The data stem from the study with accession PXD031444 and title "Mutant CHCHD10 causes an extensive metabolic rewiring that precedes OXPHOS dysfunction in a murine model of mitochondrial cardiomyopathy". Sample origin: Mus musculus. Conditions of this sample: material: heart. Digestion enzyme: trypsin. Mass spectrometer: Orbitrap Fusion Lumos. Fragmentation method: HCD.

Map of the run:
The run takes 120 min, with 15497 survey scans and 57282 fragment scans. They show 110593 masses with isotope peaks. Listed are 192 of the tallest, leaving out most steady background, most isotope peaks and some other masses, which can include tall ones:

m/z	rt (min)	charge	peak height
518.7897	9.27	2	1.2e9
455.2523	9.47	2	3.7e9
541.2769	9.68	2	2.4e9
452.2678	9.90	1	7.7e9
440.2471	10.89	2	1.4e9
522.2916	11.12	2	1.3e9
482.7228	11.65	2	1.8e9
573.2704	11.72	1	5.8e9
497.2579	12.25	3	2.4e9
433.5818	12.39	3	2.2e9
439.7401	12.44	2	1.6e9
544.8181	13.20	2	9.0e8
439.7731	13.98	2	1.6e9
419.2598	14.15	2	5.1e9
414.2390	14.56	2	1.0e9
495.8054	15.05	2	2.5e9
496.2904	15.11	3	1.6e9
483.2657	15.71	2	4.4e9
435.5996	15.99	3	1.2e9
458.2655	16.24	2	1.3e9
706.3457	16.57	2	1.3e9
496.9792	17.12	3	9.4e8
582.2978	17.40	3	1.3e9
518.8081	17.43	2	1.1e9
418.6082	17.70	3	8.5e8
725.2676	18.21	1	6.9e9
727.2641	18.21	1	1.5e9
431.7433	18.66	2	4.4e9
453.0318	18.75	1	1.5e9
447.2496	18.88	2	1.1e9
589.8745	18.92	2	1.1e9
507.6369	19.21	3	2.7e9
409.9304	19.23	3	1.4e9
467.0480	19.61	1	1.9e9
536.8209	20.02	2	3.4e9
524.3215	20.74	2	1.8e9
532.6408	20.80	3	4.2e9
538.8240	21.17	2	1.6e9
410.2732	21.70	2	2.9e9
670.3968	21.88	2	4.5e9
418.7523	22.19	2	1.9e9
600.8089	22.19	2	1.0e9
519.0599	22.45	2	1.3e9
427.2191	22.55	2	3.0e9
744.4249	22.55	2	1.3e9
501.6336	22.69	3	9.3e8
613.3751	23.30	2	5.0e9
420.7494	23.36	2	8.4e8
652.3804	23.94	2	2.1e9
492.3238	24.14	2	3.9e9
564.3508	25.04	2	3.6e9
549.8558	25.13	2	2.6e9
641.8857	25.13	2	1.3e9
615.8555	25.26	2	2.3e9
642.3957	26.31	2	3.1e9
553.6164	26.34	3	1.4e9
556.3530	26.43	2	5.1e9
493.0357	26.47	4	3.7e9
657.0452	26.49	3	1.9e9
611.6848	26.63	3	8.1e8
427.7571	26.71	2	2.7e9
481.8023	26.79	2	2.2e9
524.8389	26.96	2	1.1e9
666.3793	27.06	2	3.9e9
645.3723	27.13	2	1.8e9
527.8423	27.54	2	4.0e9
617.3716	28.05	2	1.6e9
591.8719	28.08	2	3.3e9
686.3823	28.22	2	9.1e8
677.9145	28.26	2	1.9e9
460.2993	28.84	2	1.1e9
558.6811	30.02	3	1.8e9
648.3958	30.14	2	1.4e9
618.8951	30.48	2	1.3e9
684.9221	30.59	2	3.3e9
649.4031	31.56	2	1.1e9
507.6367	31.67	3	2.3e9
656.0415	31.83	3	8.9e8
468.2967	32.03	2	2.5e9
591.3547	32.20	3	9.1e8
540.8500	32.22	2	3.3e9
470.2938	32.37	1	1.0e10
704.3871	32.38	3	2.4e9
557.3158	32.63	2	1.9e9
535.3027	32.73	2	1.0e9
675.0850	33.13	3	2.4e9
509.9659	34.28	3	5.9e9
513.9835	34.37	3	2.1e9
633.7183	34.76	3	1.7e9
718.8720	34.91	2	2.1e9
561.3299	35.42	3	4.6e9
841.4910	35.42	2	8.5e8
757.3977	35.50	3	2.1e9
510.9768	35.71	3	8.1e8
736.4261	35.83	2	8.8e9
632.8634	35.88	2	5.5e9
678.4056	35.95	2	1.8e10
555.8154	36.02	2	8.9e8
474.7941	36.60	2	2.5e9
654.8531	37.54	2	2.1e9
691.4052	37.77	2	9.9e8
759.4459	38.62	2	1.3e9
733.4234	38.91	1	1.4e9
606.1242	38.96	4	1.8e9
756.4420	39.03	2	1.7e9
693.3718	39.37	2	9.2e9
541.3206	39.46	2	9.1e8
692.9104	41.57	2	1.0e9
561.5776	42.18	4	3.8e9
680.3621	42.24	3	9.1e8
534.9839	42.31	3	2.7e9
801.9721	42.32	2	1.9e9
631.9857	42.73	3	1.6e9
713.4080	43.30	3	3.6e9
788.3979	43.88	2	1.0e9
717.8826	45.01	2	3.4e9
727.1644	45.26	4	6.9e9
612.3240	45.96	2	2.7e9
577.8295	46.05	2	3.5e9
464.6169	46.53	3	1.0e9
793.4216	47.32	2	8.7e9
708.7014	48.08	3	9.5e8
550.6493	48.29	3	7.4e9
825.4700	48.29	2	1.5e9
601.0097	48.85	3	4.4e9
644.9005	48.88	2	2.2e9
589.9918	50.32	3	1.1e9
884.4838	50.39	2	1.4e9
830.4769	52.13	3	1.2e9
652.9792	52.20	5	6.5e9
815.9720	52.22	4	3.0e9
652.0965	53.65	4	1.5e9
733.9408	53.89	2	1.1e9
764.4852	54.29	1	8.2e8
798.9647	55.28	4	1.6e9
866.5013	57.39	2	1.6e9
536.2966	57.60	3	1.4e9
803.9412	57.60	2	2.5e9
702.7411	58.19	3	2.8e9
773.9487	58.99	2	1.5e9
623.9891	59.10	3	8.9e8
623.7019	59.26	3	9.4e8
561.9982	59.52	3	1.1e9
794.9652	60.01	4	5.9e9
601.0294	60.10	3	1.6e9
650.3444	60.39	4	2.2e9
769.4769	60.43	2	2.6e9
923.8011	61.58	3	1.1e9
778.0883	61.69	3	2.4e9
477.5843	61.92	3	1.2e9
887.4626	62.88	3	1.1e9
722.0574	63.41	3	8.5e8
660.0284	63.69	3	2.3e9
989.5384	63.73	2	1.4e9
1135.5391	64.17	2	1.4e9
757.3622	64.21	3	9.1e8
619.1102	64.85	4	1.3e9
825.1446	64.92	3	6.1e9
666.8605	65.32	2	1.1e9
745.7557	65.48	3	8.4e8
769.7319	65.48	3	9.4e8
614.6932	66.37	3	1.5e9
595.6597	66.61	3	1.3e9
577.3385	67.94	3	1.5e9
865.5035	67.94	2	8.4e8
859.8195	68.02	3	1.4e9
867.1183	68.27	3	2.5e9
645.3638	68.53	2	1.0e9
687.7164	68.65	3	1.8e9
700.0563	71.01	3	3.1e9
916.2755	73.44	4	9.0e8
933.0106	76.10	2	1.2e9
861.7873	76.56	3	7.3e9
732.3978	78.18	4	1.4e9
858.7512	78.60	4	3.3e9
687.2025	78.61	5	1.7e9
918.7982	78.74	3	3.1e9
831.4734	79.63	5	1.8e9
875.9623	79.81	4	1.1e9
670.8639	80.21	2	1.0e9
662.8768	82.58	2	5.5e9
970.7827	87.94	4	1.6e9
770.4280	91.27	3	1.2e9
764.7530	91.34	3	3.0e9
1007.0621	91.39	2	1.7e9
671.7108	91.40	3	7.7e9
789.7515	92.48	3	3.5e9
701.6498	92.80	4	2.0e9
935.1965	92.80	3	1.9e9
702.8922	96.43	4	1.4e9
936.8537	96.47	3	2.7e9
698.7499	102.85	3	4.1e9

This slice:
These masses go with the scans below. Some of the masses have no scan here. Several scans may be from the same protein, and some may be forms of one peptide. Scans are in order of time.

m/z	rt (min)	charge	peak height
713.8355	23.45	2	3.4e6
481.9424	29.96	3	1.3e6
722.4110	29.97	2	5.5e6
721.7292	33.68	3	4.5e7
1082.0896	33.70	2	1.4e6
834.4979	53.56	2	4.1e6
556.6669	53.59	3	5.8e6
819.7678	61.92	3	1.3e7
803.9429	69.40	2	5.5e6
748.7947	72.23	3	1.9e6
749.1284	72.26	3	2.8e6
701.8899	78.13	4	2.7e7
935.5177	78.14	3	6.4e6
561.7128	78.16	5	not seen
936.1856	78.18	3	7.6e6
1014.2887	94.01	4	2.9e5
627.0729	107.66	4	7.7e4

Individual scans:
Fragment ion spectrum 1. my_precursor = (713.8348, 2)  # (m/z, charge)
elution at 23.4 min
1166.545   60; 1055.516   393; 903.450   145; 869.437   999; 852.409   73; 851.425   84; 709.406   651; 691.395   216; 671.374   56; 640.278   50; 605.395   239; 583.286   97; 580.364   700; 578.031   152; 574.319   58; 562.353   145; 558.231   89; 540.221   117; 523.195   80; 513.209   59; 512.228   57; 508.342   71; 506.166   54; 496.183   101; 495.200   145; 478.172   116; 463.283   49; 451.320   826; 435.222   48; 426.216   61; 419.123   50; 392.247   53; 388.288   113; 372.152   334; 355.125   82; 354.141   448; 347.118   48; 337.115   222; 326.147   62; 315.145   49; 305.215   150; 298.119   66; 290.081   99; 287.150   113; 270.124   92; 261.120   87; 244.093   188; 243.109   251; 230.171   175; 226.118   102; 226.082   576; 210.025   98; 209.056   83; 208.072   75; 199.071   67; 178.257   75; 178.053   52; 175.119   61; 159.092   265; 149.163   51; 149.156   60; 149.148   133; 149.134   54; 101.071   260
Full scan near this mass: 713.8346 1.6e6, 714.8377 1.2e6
Interpreted peaks:
101.071 Imm-Q
159.092 Imm-W
226.082 b2-H2O
243.109 internal NQ
244.093 b2
287.150 internal QW-CO
290.081 internal C[Carbamidomethyl]E
305.215 intact tag
315.145 internal QW
347.118 internal WC[Carbamidomethyl]
354.141 b3-H2O
355.125 b3-NH3
372.152 b3
419.123 internal C[Carbamidomethyl]EE
426.216 y4-H2O++
435.222 y4++
451.320 y1
540.221 b4-H2O
558.231 b4
562.353 y2-H2O
580.364 y2
583.286 y6-H2O++
691.395 y3-H2O
709.406 y3
851.425 y4-H2O
852.409 y4-NH3
869.437 y4
1055.516 y5
1166.545 y6-NH3
Call: ENQWC[Carbamidomethyl]EEK[TMTpro]
How sure: confident
Other possibilities: none found

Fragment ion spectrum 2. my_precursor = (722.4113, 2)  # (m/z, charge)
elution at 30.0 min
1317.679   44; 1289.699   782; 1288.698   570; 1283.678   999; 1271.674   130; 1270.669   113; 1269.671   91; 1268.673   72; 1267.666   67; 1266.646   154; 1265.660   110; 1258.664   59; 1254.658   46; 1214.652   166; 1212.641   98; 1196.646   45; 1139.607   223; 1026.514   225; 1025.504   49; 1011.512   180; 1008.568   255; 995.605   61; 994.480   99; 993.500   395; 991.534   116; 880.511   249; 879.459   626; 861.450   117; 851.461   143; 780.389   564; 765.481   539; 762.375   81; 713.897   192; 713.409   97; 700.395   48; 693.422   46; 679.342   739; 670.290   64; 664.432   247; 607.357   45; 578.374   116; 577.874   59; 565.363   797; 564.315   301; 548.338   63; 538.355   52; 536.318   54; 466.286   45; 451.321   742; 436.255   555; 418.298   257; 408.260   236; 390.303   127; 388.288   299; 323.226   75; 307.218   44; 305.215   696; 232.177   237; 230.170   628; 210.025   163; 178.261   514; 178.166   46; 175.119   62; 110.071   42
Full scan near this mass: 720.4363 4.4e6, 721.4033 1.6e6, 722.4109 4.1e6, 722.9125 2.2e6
Interpreted peaks:
305.215 intact tag
408.260 a1
436.255 b1
451.321 y1
536.318 a2
548.338 y2-NH3
564.315 b2
565.363 y2
664.432 y3
679.342 b3
713.409 prec-H2O++
713.897 prec-NH3++
762.375 b4-H2O
765.481 y4
780.389 b4
851.461 a5
861.450 b5-H2O
879.459 b5
880.511 y5
991.534 y6-NH3
993.500 b6
1008.568 y6
Call: [TMTpro]-MQDTVNK[TMTpro]
How sure: confident
Other possibilities: none found

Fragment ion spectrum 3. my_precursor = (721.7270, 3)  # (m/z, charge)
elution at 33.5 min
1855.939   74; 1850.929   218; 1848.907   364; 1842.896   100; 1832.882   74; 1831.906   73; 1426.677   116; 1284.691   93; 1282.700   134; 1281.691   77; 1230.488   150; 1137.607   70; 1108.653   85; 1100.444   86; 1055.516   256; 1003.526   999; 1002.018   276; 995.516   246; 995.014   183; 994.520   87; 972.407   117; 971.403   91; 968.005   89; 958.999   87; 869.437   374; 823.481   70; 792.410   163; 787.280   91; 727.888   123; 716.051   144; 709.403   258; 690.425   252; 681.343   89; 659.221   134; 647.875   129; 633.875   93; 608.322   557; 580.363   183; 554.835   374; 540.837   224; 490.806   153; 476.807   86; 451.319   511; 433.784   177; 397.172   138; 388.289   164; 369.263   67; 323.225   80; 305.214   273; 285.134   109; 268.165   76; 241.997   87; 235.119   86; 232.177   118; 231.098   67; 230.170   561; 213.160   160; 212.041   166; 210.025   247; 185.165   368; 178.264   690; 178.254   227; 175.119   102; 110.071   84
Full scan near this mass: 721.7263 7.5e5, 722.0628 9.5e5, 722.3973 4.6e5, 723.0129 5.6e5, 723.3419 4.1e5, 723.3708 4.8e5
Relative to scan 1, the neutral mass is about 736.50 Da heavier. Recurring here: that scan's y1, y2, y3, y4 and y5. Shifted by that mass: scan 1's b3 to 1108.653 (b4 here).
Interpreted peaks:
305.214 intact tag
369.263 b1++
433.784 b2++
451.319 y1
490.806 b3++
554.835 b4++
580.363 y2
647.875 b5++
709.403 y3
716.051 prec-NH3+++
727.888 b6++
792.410 b7++
869.437 y4
1055.516 y5
1108.653 b4
1426.677 y8
Call: [TMTpro]-K[TMTpro]ENQWC[Carbamidomethyl]EEK[TMTpro]
How sure: confident
Other possibilities: none found

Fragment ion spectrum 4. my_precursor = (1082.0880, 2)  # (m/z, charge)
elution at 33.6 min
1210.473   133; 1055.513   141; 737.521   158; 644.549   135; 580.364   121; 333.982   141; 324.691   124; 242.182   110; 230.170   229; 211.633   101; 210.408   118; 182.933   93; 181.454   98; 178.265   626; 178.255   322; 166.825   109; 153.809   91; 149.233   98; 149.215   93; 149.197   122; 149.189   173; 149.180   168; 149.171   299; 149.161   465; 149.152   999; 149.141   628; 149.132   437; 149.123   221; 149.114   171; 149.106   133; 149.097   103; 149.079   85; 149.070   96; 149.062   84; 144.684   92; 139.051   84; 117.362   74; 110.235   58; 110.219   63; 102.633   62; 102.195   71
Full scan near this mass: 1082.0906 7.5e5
Interpreted peaks:
580.364 y2
737.521 b1
1055.513 y5
Call: [TMTpro]-K[TMTpro]ENQWC[Carbamidomethyl]EEK[TMTpro]
How sure: fairly confident
Other possibilities: none found

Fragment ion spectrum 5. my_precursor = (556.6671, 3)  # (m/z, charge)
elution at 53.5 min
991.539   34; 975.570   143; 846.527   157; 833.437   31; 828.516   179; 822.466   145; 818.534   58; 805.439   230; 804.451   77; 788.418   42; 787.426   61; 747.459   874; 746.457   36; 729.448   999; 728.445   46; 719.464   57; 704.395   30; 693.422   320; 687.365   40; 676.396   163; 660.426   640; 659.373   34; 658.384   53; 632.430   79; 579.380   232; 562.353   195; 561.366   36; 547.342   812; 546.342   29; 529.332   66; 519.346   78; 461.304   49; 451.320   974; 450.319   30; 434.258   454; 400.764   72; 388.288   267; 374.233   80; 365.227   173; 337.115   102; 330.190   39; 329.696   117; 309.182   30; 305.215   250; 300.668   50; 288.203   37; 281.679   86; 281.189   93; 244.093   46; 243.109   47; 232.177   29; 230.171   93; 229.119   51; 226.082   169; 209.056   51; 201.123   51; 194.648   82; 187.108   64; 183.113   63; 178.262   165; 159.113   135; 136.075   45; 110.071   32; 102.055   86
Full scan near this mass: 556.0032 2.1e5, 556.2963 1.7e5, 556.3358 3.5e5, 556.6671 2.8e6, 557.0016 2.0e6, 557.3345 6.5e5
Interpreted peaks:
102.055 Imm-E
159.113 internal SV-CO
183.113 internal LS-H2O
187.108 internal SV
201.123 internal LS
226.082 internal EN-H2O
229.119 internal VE
243.109 internal NQ
244.093 internal EN
281.679 y2-NH3++
305.215 intact tag
434.258 b1
451.320 y1
519.346 a2
529.332 b2-H2O
547.342 b2
561.366 y2-H2O
562.353 y2-NH3
579.380 y2
632.430 a3
660.426 b3
676.396 y3-NH3
693.422 y3
719.464 a4
729.448 b4-H2O
747.459 b4
804.451 y4-H2O
805.439 y4-NH3
818.534 a5
822.466 y4
828.516 b5-H2O
846.527 b5
975.570 b6
991.539 y6-NH3
Call: [TMTpro]-ELLSVENQK[TMTpro]
How sure: confident
Other possibilities: none found

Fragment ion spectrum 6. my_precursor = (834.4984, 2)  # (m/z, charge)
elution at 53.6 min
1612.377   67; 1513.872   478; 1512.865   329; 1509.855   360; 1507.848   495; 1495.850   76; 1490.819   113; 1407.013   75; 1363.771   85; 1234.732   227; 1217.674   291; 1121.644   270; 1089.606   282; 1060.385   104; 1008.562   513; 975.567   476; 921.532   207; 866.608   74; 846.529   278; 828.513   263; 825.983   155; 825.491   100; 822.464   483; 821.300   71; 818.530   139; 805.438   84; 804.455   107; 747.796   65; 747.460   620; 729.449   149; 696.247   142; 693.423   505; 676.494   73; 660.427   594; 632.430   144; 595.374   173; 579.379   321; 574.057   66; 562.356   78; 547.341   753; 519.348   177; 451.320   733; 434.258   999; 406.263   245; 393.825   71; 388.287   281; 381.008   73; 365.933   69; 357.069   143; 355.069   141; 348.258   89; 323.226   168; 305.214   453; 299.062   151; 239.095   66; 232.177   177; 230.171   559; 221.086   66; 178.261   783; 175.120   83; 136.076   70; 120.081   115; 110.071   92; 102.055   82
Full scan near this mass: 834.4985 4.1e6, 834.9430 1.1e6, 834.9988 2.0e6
The same neutral mass as scan 5, at another charge and at about the same time. Recurring here: that scan's b3, b4, b5, b6, y1, y2, y3 and y4.
Interpreted peaks:
102.055 Imm-E
305.214 intact tag
406.263 a1
434.258 b1
451.320 y1
519.348 a2
547.341 b2
562.356 y2-NH3
579.379 y2
632.430 a3
660.427 b3
693.423 y3
729.449 b4-H2O
747.460 b4
804.455 y4-H2O
805.438 y4-NH3
818.530 a5
822.464 y4
825.491 prec-H2O++
825.983 prec-NH3++
828.513 b5-H2O
846.529 b5
921.532 y5
975.567 b6
1008.562 y6
1089.606 b7
1121.644 y7
1217.674 b8
1234.732 y8
Call: [TMTpro]-ELLSVENQK[TMTpro]
How sure: confident
Other possibilities: none found

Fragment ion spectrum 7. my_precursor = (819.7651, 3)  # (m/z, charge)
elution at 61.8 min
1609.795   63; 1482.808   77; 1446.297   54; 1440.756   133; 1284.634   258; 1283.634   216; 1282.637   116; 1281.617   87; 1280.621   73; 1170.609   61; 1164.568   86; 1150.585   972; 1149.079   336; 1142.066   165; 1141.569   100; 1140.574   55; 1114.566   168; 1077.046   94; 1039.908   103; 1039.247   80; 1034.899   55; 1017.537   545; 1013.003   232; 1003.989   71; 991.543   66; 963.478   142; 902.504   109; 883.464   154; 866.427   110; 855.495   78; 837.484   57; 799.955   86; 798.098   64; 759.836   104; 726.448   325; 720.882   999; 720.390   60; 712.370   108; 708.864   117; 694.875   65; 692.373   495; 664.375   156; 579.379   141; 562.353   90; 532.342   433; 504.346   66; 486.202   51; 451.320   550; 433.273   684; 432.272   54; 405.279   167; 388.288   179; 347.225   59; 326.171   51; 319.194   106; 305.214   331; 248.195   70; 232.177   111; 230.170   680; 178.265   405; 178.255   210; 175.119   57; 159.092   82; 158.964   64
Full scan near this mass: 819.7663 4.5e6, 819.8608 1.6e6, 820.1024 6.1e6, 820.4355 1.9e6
Interpreted peaks:
159.092 Imm-W
305.214 intact tag
326.171 internal PLD
405.279 a1
433.273 b1
451.320 y1
486.202 internal C[Carbamidomethyl]PLD
504.346 a2
532.342 b2
562.353 y2-NH3
579.379 y2
664.375 a3
692.373 b3
708.864 b9++
712.370 y8-NH3++
720.882 y8++
726.448 y3
837.484 y4-H2O
855.495 y4
866.427 b11++
883.464 y11++
902.504 b5
963.478 y12++
1003.989 b13++
1017.537 b6
1170.609 y6
1440.756 y8
Call: [TMTpro]-QVC[Carbamidomethyl]PLDNREWEFQK[TMTpro]
How sure: confident
Other possibilities: none found

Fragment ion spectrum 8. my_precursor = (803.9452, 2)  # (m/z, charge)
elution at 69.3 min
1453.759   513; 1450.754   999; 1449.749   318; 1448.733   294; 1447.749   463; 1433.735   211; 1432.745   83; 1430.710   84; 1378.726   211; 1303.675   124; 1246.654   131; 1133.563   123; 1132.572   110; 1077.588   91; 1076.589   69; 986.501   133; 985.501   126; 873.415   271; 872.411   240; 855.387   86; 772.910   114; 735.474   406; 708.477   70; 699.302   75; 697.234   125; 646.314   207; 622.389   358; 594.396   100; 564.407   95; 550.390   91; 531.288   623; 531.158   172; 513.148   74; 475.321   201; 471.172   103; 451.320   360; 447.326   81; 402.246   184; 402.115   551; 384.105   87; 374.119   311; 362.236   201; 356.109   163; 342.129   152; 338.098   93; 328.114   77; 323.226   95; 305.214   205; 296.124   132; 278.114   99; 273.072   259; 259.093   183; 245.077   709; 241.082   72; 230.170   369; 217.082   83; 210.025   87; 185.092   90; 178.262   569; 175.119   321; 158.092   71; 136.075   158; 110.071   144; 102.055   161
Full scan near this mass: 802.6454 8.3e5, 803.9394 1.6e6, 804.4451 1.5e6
Interpreted peaks:
102.055 Imm-E
158.092 y1-NH3
175.119 y1
305.214 intact tag
342.129 internal PED
356.109 internal EDE-H2O
362.236 b1
374.119 internal EDE
402.246 y3
447.326 a2
471.172 internal PEDE
475.321 b2
531.288 y4
594.396 a3
622.389 b3
646.314 y5
735.474 b4
855.387 y7-NH3
872.411 y7
985.501 y8
986.501 y8 isotope
1076.589 b7
1077.588 b7 isotope
1132.572 y9
Call: [TMTpro]-GLFLPEDENLR
How sure: confident
Other possibilities: none found

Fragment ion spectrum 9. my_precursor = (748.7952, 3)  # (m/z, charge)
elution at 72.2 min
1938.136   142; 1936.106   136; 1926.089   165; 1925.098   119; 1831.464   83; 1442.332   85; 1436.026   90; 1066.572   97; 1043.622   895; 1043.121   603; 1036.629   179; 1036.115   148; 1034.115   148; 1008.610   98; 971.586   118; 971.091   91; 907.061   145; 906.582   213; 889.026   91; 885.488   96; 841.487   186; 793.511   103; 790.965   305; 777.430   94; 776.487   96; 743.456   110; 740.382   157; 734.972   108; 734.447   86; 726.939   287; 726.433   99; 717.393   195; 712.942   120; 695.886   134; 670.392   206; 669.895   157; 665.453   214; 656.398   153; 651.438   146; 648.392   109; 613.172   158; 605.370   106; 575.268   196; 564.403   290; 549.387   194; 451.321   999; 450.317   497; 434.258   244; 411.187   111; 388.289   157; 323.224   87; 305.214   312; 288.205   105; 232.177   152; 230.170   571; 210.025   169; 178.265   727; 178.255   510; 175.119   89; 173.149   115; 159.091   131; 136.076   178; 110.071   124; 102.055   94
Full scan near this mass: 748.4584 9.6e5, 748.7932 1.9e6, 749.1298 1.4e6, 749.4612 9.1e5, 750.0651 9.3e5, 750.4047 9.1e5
Interpreted peaks:
102.055 Imm-E
305.214 intact tag
434.258 b1
451.321 y1
564.403 y2
605.370 b5++
648.392 b3
665.453 y3
669.895 b6++
670.392 b6++ isotope
726.433 b7++
776.487 y4-NH3
777.430 b4
793.511 y4
889.026 b10-NH3++
Call: [TMTpro]-ETLEK[TMTpro]ELQTLK[TMTpro]
How sure: confident
Other possibilities: none found

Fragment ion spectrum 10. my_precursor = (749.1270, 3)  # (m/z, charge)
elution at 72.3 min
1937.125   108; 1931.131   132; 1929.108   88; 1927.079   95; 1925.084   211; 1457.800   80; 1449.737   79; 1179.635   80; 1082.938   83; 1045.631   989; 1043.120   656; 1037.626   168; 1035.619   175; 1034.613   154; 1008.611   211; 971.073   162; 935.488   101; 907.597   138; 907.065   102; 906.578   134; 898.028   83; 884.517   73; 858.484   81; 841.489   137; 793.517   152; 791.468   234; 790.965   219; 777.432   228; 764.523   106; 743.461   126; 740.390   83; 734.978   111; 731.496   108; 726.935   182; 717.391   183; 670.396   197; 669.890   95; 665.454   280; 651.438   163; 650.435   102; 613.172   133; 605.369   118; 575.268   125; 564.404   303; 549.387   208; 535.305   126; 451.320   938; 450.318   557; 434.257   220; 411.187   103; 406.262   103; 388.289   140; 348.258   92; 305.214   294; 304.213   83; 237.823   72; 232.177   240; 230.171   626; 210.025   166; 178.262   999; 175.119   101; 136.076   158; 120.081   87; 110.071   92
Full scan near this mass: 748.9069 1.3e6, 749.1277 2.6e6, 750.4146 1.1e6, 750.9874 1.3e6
Interpreted peaks:
305.214 intact tag
406.262 a1
434.257 b1
451.320 y1
535.305 b2
564.404 y2
605.369 b5++
665.454 y3
669.890 b6++
670.396 b6++ isotope
777.432 b4
793.517 y4
Call: [TMTpro]-ETLEK[TMTpro]ELQTLK[TMTpro] picked at isotope +1
How sure: confident
Other possibilities: none found

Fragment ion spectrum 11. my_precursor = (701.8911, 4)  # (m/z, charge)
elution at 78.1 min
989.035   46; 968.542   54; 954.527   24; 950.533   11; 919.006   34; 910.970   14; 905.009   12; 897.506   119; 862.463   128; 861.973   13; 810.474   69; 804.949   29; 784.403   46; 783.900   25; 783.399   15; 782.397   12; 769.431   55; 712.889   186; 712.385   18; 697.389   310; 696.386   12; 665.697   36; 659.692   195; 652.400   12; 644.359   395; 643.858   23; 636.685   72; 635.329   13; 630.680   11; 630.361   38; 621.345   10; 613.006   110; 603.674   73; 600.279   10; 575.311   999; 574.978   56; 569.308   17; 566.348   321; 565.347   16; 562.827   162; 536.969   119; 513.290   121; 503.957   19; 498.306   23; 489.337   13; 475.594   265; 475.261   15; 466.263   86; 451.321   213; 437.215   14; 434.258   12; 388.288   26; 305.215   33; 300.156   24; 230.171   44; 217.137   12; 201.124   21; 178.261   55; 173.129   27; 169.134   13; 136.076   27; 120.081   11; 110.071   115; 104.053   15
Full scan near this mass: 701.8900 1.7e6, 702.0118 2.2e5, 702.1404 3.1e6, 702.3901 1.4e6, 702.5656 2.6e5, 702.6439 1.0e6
Interpreted peaks:
104.053 Imm-M
110.071 Imm-H
136.076 Imm-Y
173.129 internal SL-CO
201.124 internal SL
300.156 internal LAD
305.215 intact tag
434.258 b1
437.215 internal HLAD
451.321 y1
475.594 b6+++
498.306 b3++
513.290 b7+++
536.969 b8+++
562.827 b4++
566.348 y2
575.311 b9+++
613.006 b10+++
636.685 b11+++
644.359 b5++
665.697 b12+++
697.389 y3
712.889 b6++
769.431 b7++
804.949 b8++
810.474 y4
862.463 b9++
897.506 y5
919.006 b10++
950.533 y6-H2O
954.527 b11++
968.542 y6
989.035 b12-H2O++
Call: [TMTpro]-EK[TMTpro]EEYHLADLASLMDK[TMTpro]
How sure: confident
Other possibilities: none found

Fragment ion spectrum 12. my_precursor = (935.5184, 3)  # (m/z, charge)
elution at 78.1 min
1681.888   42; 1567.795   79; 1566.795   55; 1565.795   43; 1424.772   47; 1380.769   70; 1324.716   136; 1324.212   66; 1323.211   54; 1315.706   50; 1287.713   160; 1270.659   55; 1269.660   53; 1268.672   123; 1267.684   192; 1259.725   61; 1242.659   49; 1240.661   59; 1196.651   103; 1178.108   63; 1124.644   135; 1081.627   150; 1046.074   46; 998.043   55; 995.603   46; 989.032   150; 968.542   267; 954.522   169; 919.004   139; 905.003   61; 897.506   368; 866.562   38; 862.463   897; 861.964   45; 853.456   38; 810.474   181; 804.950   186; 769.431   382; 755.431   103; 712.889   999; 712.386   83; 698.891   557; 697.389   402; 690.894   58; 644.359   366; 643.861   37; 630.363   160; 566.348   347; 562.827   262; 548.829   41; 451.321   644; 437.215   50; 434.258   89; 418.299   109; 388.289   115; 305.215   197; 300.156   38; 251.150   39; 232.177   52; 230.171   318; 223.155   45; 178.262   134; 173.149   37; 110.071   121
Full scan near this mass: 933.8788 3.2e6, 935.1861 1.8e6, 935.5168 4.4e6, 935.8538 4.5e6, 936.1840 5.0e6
The same neutral mass as scan 11, in a different charge state and at about the same time. The peaks in common include scan 11's b10++, b11++, y1, y2, y3, y4, y5 and y6.
Interpreted peaks:
110.071 Imm-H
223.155 internal HL-CO
251.150 internal HL
300.156 internal LAD
305.215 intact tag
434.258 b1
437.215 internal HLAD
451.321 y1
562.827 b4++
566.348 y2
644.359 b5++
690.894 y10++
697.389 y3
712.889 b6++
769.431 b7++
804.950 b8++
810.474 y4
853.456 b9-H2O++
862.463 b9++
866.562 b2
897.506 y5
919.004 b10++
954.522 b11++
968.542 y6
989.032 b12-H2O++
995.603 b3
998.043 b12++
1046.074 b13-NH3++
1081.627 y7
1124.644 b4
1196.651 y8
1267.684 y9
1287.713 b5
1380.769 y10
1424.772 b6
Call: [TMTpro]-EK[TMTpro]EEYHLADLASLMDK[TMTpro]
How sure: confident
Other possibilities: none found

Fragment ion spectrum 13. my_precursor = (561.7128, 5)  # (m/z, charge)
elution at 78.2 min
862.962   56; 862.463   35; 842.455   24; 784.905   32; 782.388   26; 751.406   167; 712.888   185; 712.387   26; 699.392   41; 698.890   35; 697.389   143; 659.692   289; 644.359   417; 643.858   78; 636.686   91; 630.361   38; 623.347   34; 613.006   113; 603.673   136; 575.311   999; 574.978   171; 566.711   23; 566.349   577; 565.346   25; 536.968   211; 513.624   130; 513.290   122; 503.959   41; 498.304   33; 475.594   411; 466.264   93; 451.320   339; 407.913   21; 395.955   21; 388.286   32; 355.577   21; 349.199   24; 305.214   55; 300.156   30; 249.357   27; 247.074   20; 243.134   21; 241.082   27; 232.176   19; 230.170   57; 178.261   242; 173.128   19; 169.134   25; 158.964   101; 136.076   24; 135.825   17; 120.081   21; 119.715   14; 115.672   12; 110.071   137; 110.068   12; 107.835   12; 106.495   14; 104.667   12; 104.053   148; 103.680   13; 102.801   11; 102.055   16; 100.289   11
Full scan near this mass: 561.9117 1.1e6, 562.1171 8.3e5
Same neutral mass as scan 12, at another charge and at about the same time. The peaks in common include scan 12's b5++, b6++, b9++, y1, y2 and y3.
Interpreted peaks:
102.055 Imm-E
104.053 Imm-M
110.071 Imm-H
136.076 Imm-Y
247.074 internal MD
300.156 internal LAD
305.214 intact tag
349.199 y3++
451.320 y1
475.594 b6+++
498.304 b3++
513.290 b7+++
513.624 b7+++ isotope
536.968 b8+++
566.349 y2
575.311 b9+++
613.006 b10+++
636.686 b11+++
644.359 b5++
697.389 y3
712.888 b6++
862.463 b9++
862.962 b9++ isotope
Call: [TMTpro]-EK[TMTpro]EEYHLADLASLMDK[TMTpro]
How sure: confident
Other possibilities: none found

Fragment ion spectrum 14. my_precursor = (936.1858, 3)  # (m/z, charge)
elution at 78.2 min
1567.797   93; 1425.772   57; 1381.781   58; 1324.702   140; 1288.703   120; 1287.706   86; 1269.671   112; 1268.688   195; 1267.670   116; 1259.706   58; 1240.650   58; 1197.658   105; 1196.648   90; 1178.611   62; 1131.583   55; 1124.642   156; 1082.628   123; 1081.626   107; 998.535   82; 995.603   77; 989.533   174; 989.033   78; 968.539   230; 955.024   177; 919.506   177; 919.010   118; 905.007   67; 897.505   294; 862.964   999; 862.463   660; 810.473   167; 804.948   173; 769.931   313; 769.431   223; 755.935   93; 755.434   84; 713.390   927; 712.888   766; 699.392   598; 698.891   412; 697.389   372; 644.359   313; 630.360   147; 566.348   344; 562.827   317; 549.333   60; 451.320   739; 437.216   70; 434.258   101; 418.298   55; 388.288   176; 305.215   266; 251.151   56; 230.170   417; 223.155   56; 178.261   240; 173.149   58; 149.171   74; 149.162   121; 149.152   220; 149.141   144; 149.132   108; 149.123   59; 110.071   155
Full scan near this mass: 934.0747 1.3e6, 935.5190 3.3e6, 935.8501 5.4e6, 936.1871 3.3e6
Interpreted peaks:
110.071 Imm-H
223.155 internal HL-CO
251.151 internal HL
305.215 intact tag
434.258 b1
437.216 internal HLAD
451.320 y1
562.827 b4++
566.348 y2
644.359 b5++
697.389 y3
712.888 b6++
713.390 b6++ isotope
769.431 b7++
769.931 b7++ isotope
804.948 b8++
810.473 y4
862.463 b9++
862.964 b9++ isotope
897.505 y5
919.010 b10++
919.506 b10++ isotope
968.539 y6
989.033 b12-H2O++
989.533 b12-NH3++
995.603 b3
1081.626 y7
1082.628 y7 isotope
1124.642 b4
1196.648 y8
1197.658 y8 isotope
1287.706 b5
1288.703 b5 isotope
Call: [TMTpro]-EK[TMTpro]EEYHLADLASLMDK[TMTpro] picked at isotope +2
How sure: confident
Other possibilities: none found

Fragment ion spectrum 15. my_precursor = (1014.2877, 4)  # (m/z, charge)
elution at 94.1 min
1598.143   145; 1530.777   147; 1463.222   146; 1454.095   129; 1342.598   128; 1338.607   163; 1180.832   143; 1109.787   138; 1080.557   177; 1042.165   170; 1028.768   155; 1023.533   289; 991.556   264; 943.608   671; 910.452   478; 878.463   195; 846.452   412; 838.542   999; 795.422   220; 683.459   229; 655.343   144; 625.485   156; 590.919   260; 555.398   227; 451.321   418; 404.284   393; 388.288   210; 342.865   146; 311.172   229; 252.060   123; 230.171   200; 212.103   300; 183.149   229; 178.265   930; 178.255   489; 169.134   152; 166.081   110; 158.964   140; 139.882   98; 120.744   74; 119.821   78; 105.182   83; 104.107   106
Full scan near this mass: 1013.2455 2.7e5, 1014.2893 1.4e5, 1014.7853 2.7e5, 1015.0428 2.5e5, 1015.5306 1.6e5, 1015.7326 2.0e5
Interpreted peaks:
311.172 internal PNV
451.321 y1
555.398 y4++
590.919 y5++
683.459 y7++
795.422 b4
838.542 y10++
846.452 b5-CH4SO
910.452 b5
943.608 y12++
1023.533 b6
1080.557 b7
1109.787 y4
1180.832 y5
Call: [TMTpro]-TM[Oxidation]LEDLGMDDEGDDDPVPLPNVNAAILK[TMTpro]K[TMTpro]
How sure: fairly confident
Other possibilities: none found

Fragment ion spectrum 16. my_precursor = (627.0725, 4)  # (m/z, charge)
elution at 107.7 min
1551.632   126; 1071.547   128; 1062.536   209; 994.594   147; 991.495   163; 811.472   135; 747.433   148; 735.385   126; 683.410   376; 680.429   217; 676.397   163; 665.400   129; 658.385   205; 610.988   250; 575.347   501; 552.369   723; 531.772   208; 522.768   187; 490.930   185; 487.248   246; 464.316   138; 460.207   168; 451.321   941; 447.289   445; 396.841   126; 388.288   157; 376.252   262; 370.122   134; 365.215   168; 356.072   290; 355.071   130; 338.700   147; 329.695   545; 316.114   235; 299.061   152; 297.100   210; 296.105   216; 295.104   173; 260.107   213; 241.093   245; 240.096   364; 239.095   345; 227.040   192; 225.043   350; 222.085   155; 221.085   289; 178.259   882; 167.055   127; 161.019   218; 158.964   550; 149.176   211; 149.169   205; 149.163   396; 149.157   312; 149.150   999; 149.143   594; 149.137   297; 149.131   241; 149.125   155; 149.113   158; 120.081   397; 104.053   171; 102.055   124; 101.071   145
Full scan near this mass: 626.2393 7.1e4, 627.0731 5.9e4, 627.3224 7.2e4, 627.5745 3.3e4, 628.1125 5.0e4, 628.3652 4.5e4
Interpreted peaks:
101.071 Imm-Q
102.055 Imm-E
104.053 Imm-M
316.114 internal AED
376.252 b1
447.289 b2
451.321 y1
552.369 y2
575.347 b3
658.385 b4-H2O
665.400 y3-H2O
676.397 b4
683.410 y3
747.433 b5
811.472 y4
991.495 b7
1062.536 b8
1071.547 y6
Call: [TMTpro]-AAQTAEDAMQIMEQMTK[TMTpro]
How sure: confident
Other possibilities: none found

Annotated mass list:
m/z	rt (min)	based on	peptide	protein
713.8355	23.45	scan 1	ENQWC[Carbamidomethyl]EEK[TMTpro]	Skp1
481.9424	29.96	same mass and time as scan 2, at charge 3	[TMTpro]-MQDTVNK[TMTpro]	Clip1
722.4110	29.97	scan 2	[TMTpro]-MQDTVNK[TMTpro]	Clip1
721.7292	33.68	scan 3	[TMTpro]-K[TMTpro]ENQWC[Carbamidomethyl]EEK[TMTpro]	Skp1
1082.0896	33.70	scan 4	[TMTpro]-K[TMTpro]ENQWC[Carbamidomethyl]EEK[TMTpro]	Skp1
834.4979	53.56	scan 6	[TMTpro]-ELLSVENQK[TMTpro]	Clip1
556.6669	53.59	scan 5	[TMTpro]-ELLSVENQK[TMTpro]	Clip1
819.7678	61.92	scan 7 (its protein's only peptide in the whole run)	[TMTpro]-QVC[Carbamidomethyl]PLDNREWEFQK[TMTpro]	Rbx1 (rests on one peptide)
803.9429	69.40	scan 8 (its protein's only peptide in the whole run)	[TMTpro]-GLFLPEDENLR	Asph (rests on one peptide)
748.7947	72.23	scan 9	[TMTpro]-ETLEK[TMTpro]ELQTLK[TMTpro]	Clip1
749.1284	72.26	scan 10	[TMTpro]-ETLEK[TMTpro]ELQTLK[TMTpro] picked at isotope +1	Clip1
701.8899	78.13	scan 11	[TMTpro]-EK[TMTpro]EEYHLADLASLMDK[TMTpro]	Mrps27
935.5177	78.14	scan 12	[TMTpro]-EK[TMTpro]EEYHLADLASLMDK[TMTpro]	Mrps27
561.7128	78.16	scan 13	[TMTpro]-EK[TMTpro]EEYHLADLASLMDK[TMTpro]	Mrps27
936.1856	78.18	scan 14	[TMTpro]-EK[TMTpro]EEYHLADLASLMDK[TMTpro] picked at isotope +2	Mrps27
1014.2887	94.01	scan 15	[TMTpro]-TM[Oxidation]LEDLGMDDEGDDDPVPLPNVNAAILK[TMTpro]K[TMTpro]	Skp1
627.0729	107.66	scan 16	[TMTpro]-AAQTAEDAMQIMEQMTK[TMTpro]	Clip1

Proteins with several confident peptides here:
- Scans 1, 3, 4 and 15: 3 peptides of S-phase kinase-associated protein 1 (Skp1, Q9WTX5). These scans cover residues 29-57 and 155-163 of its 163 residues.
- Scans 2, 5, 6, 9, 10 and 16: 4 peptides of CAP-Gly domain-containing linker protein 1 (Clip1, Q922J3). These scans cover residues 800-810, 827-833, 1037-1053 and 1095-1103 of its 1391 residues.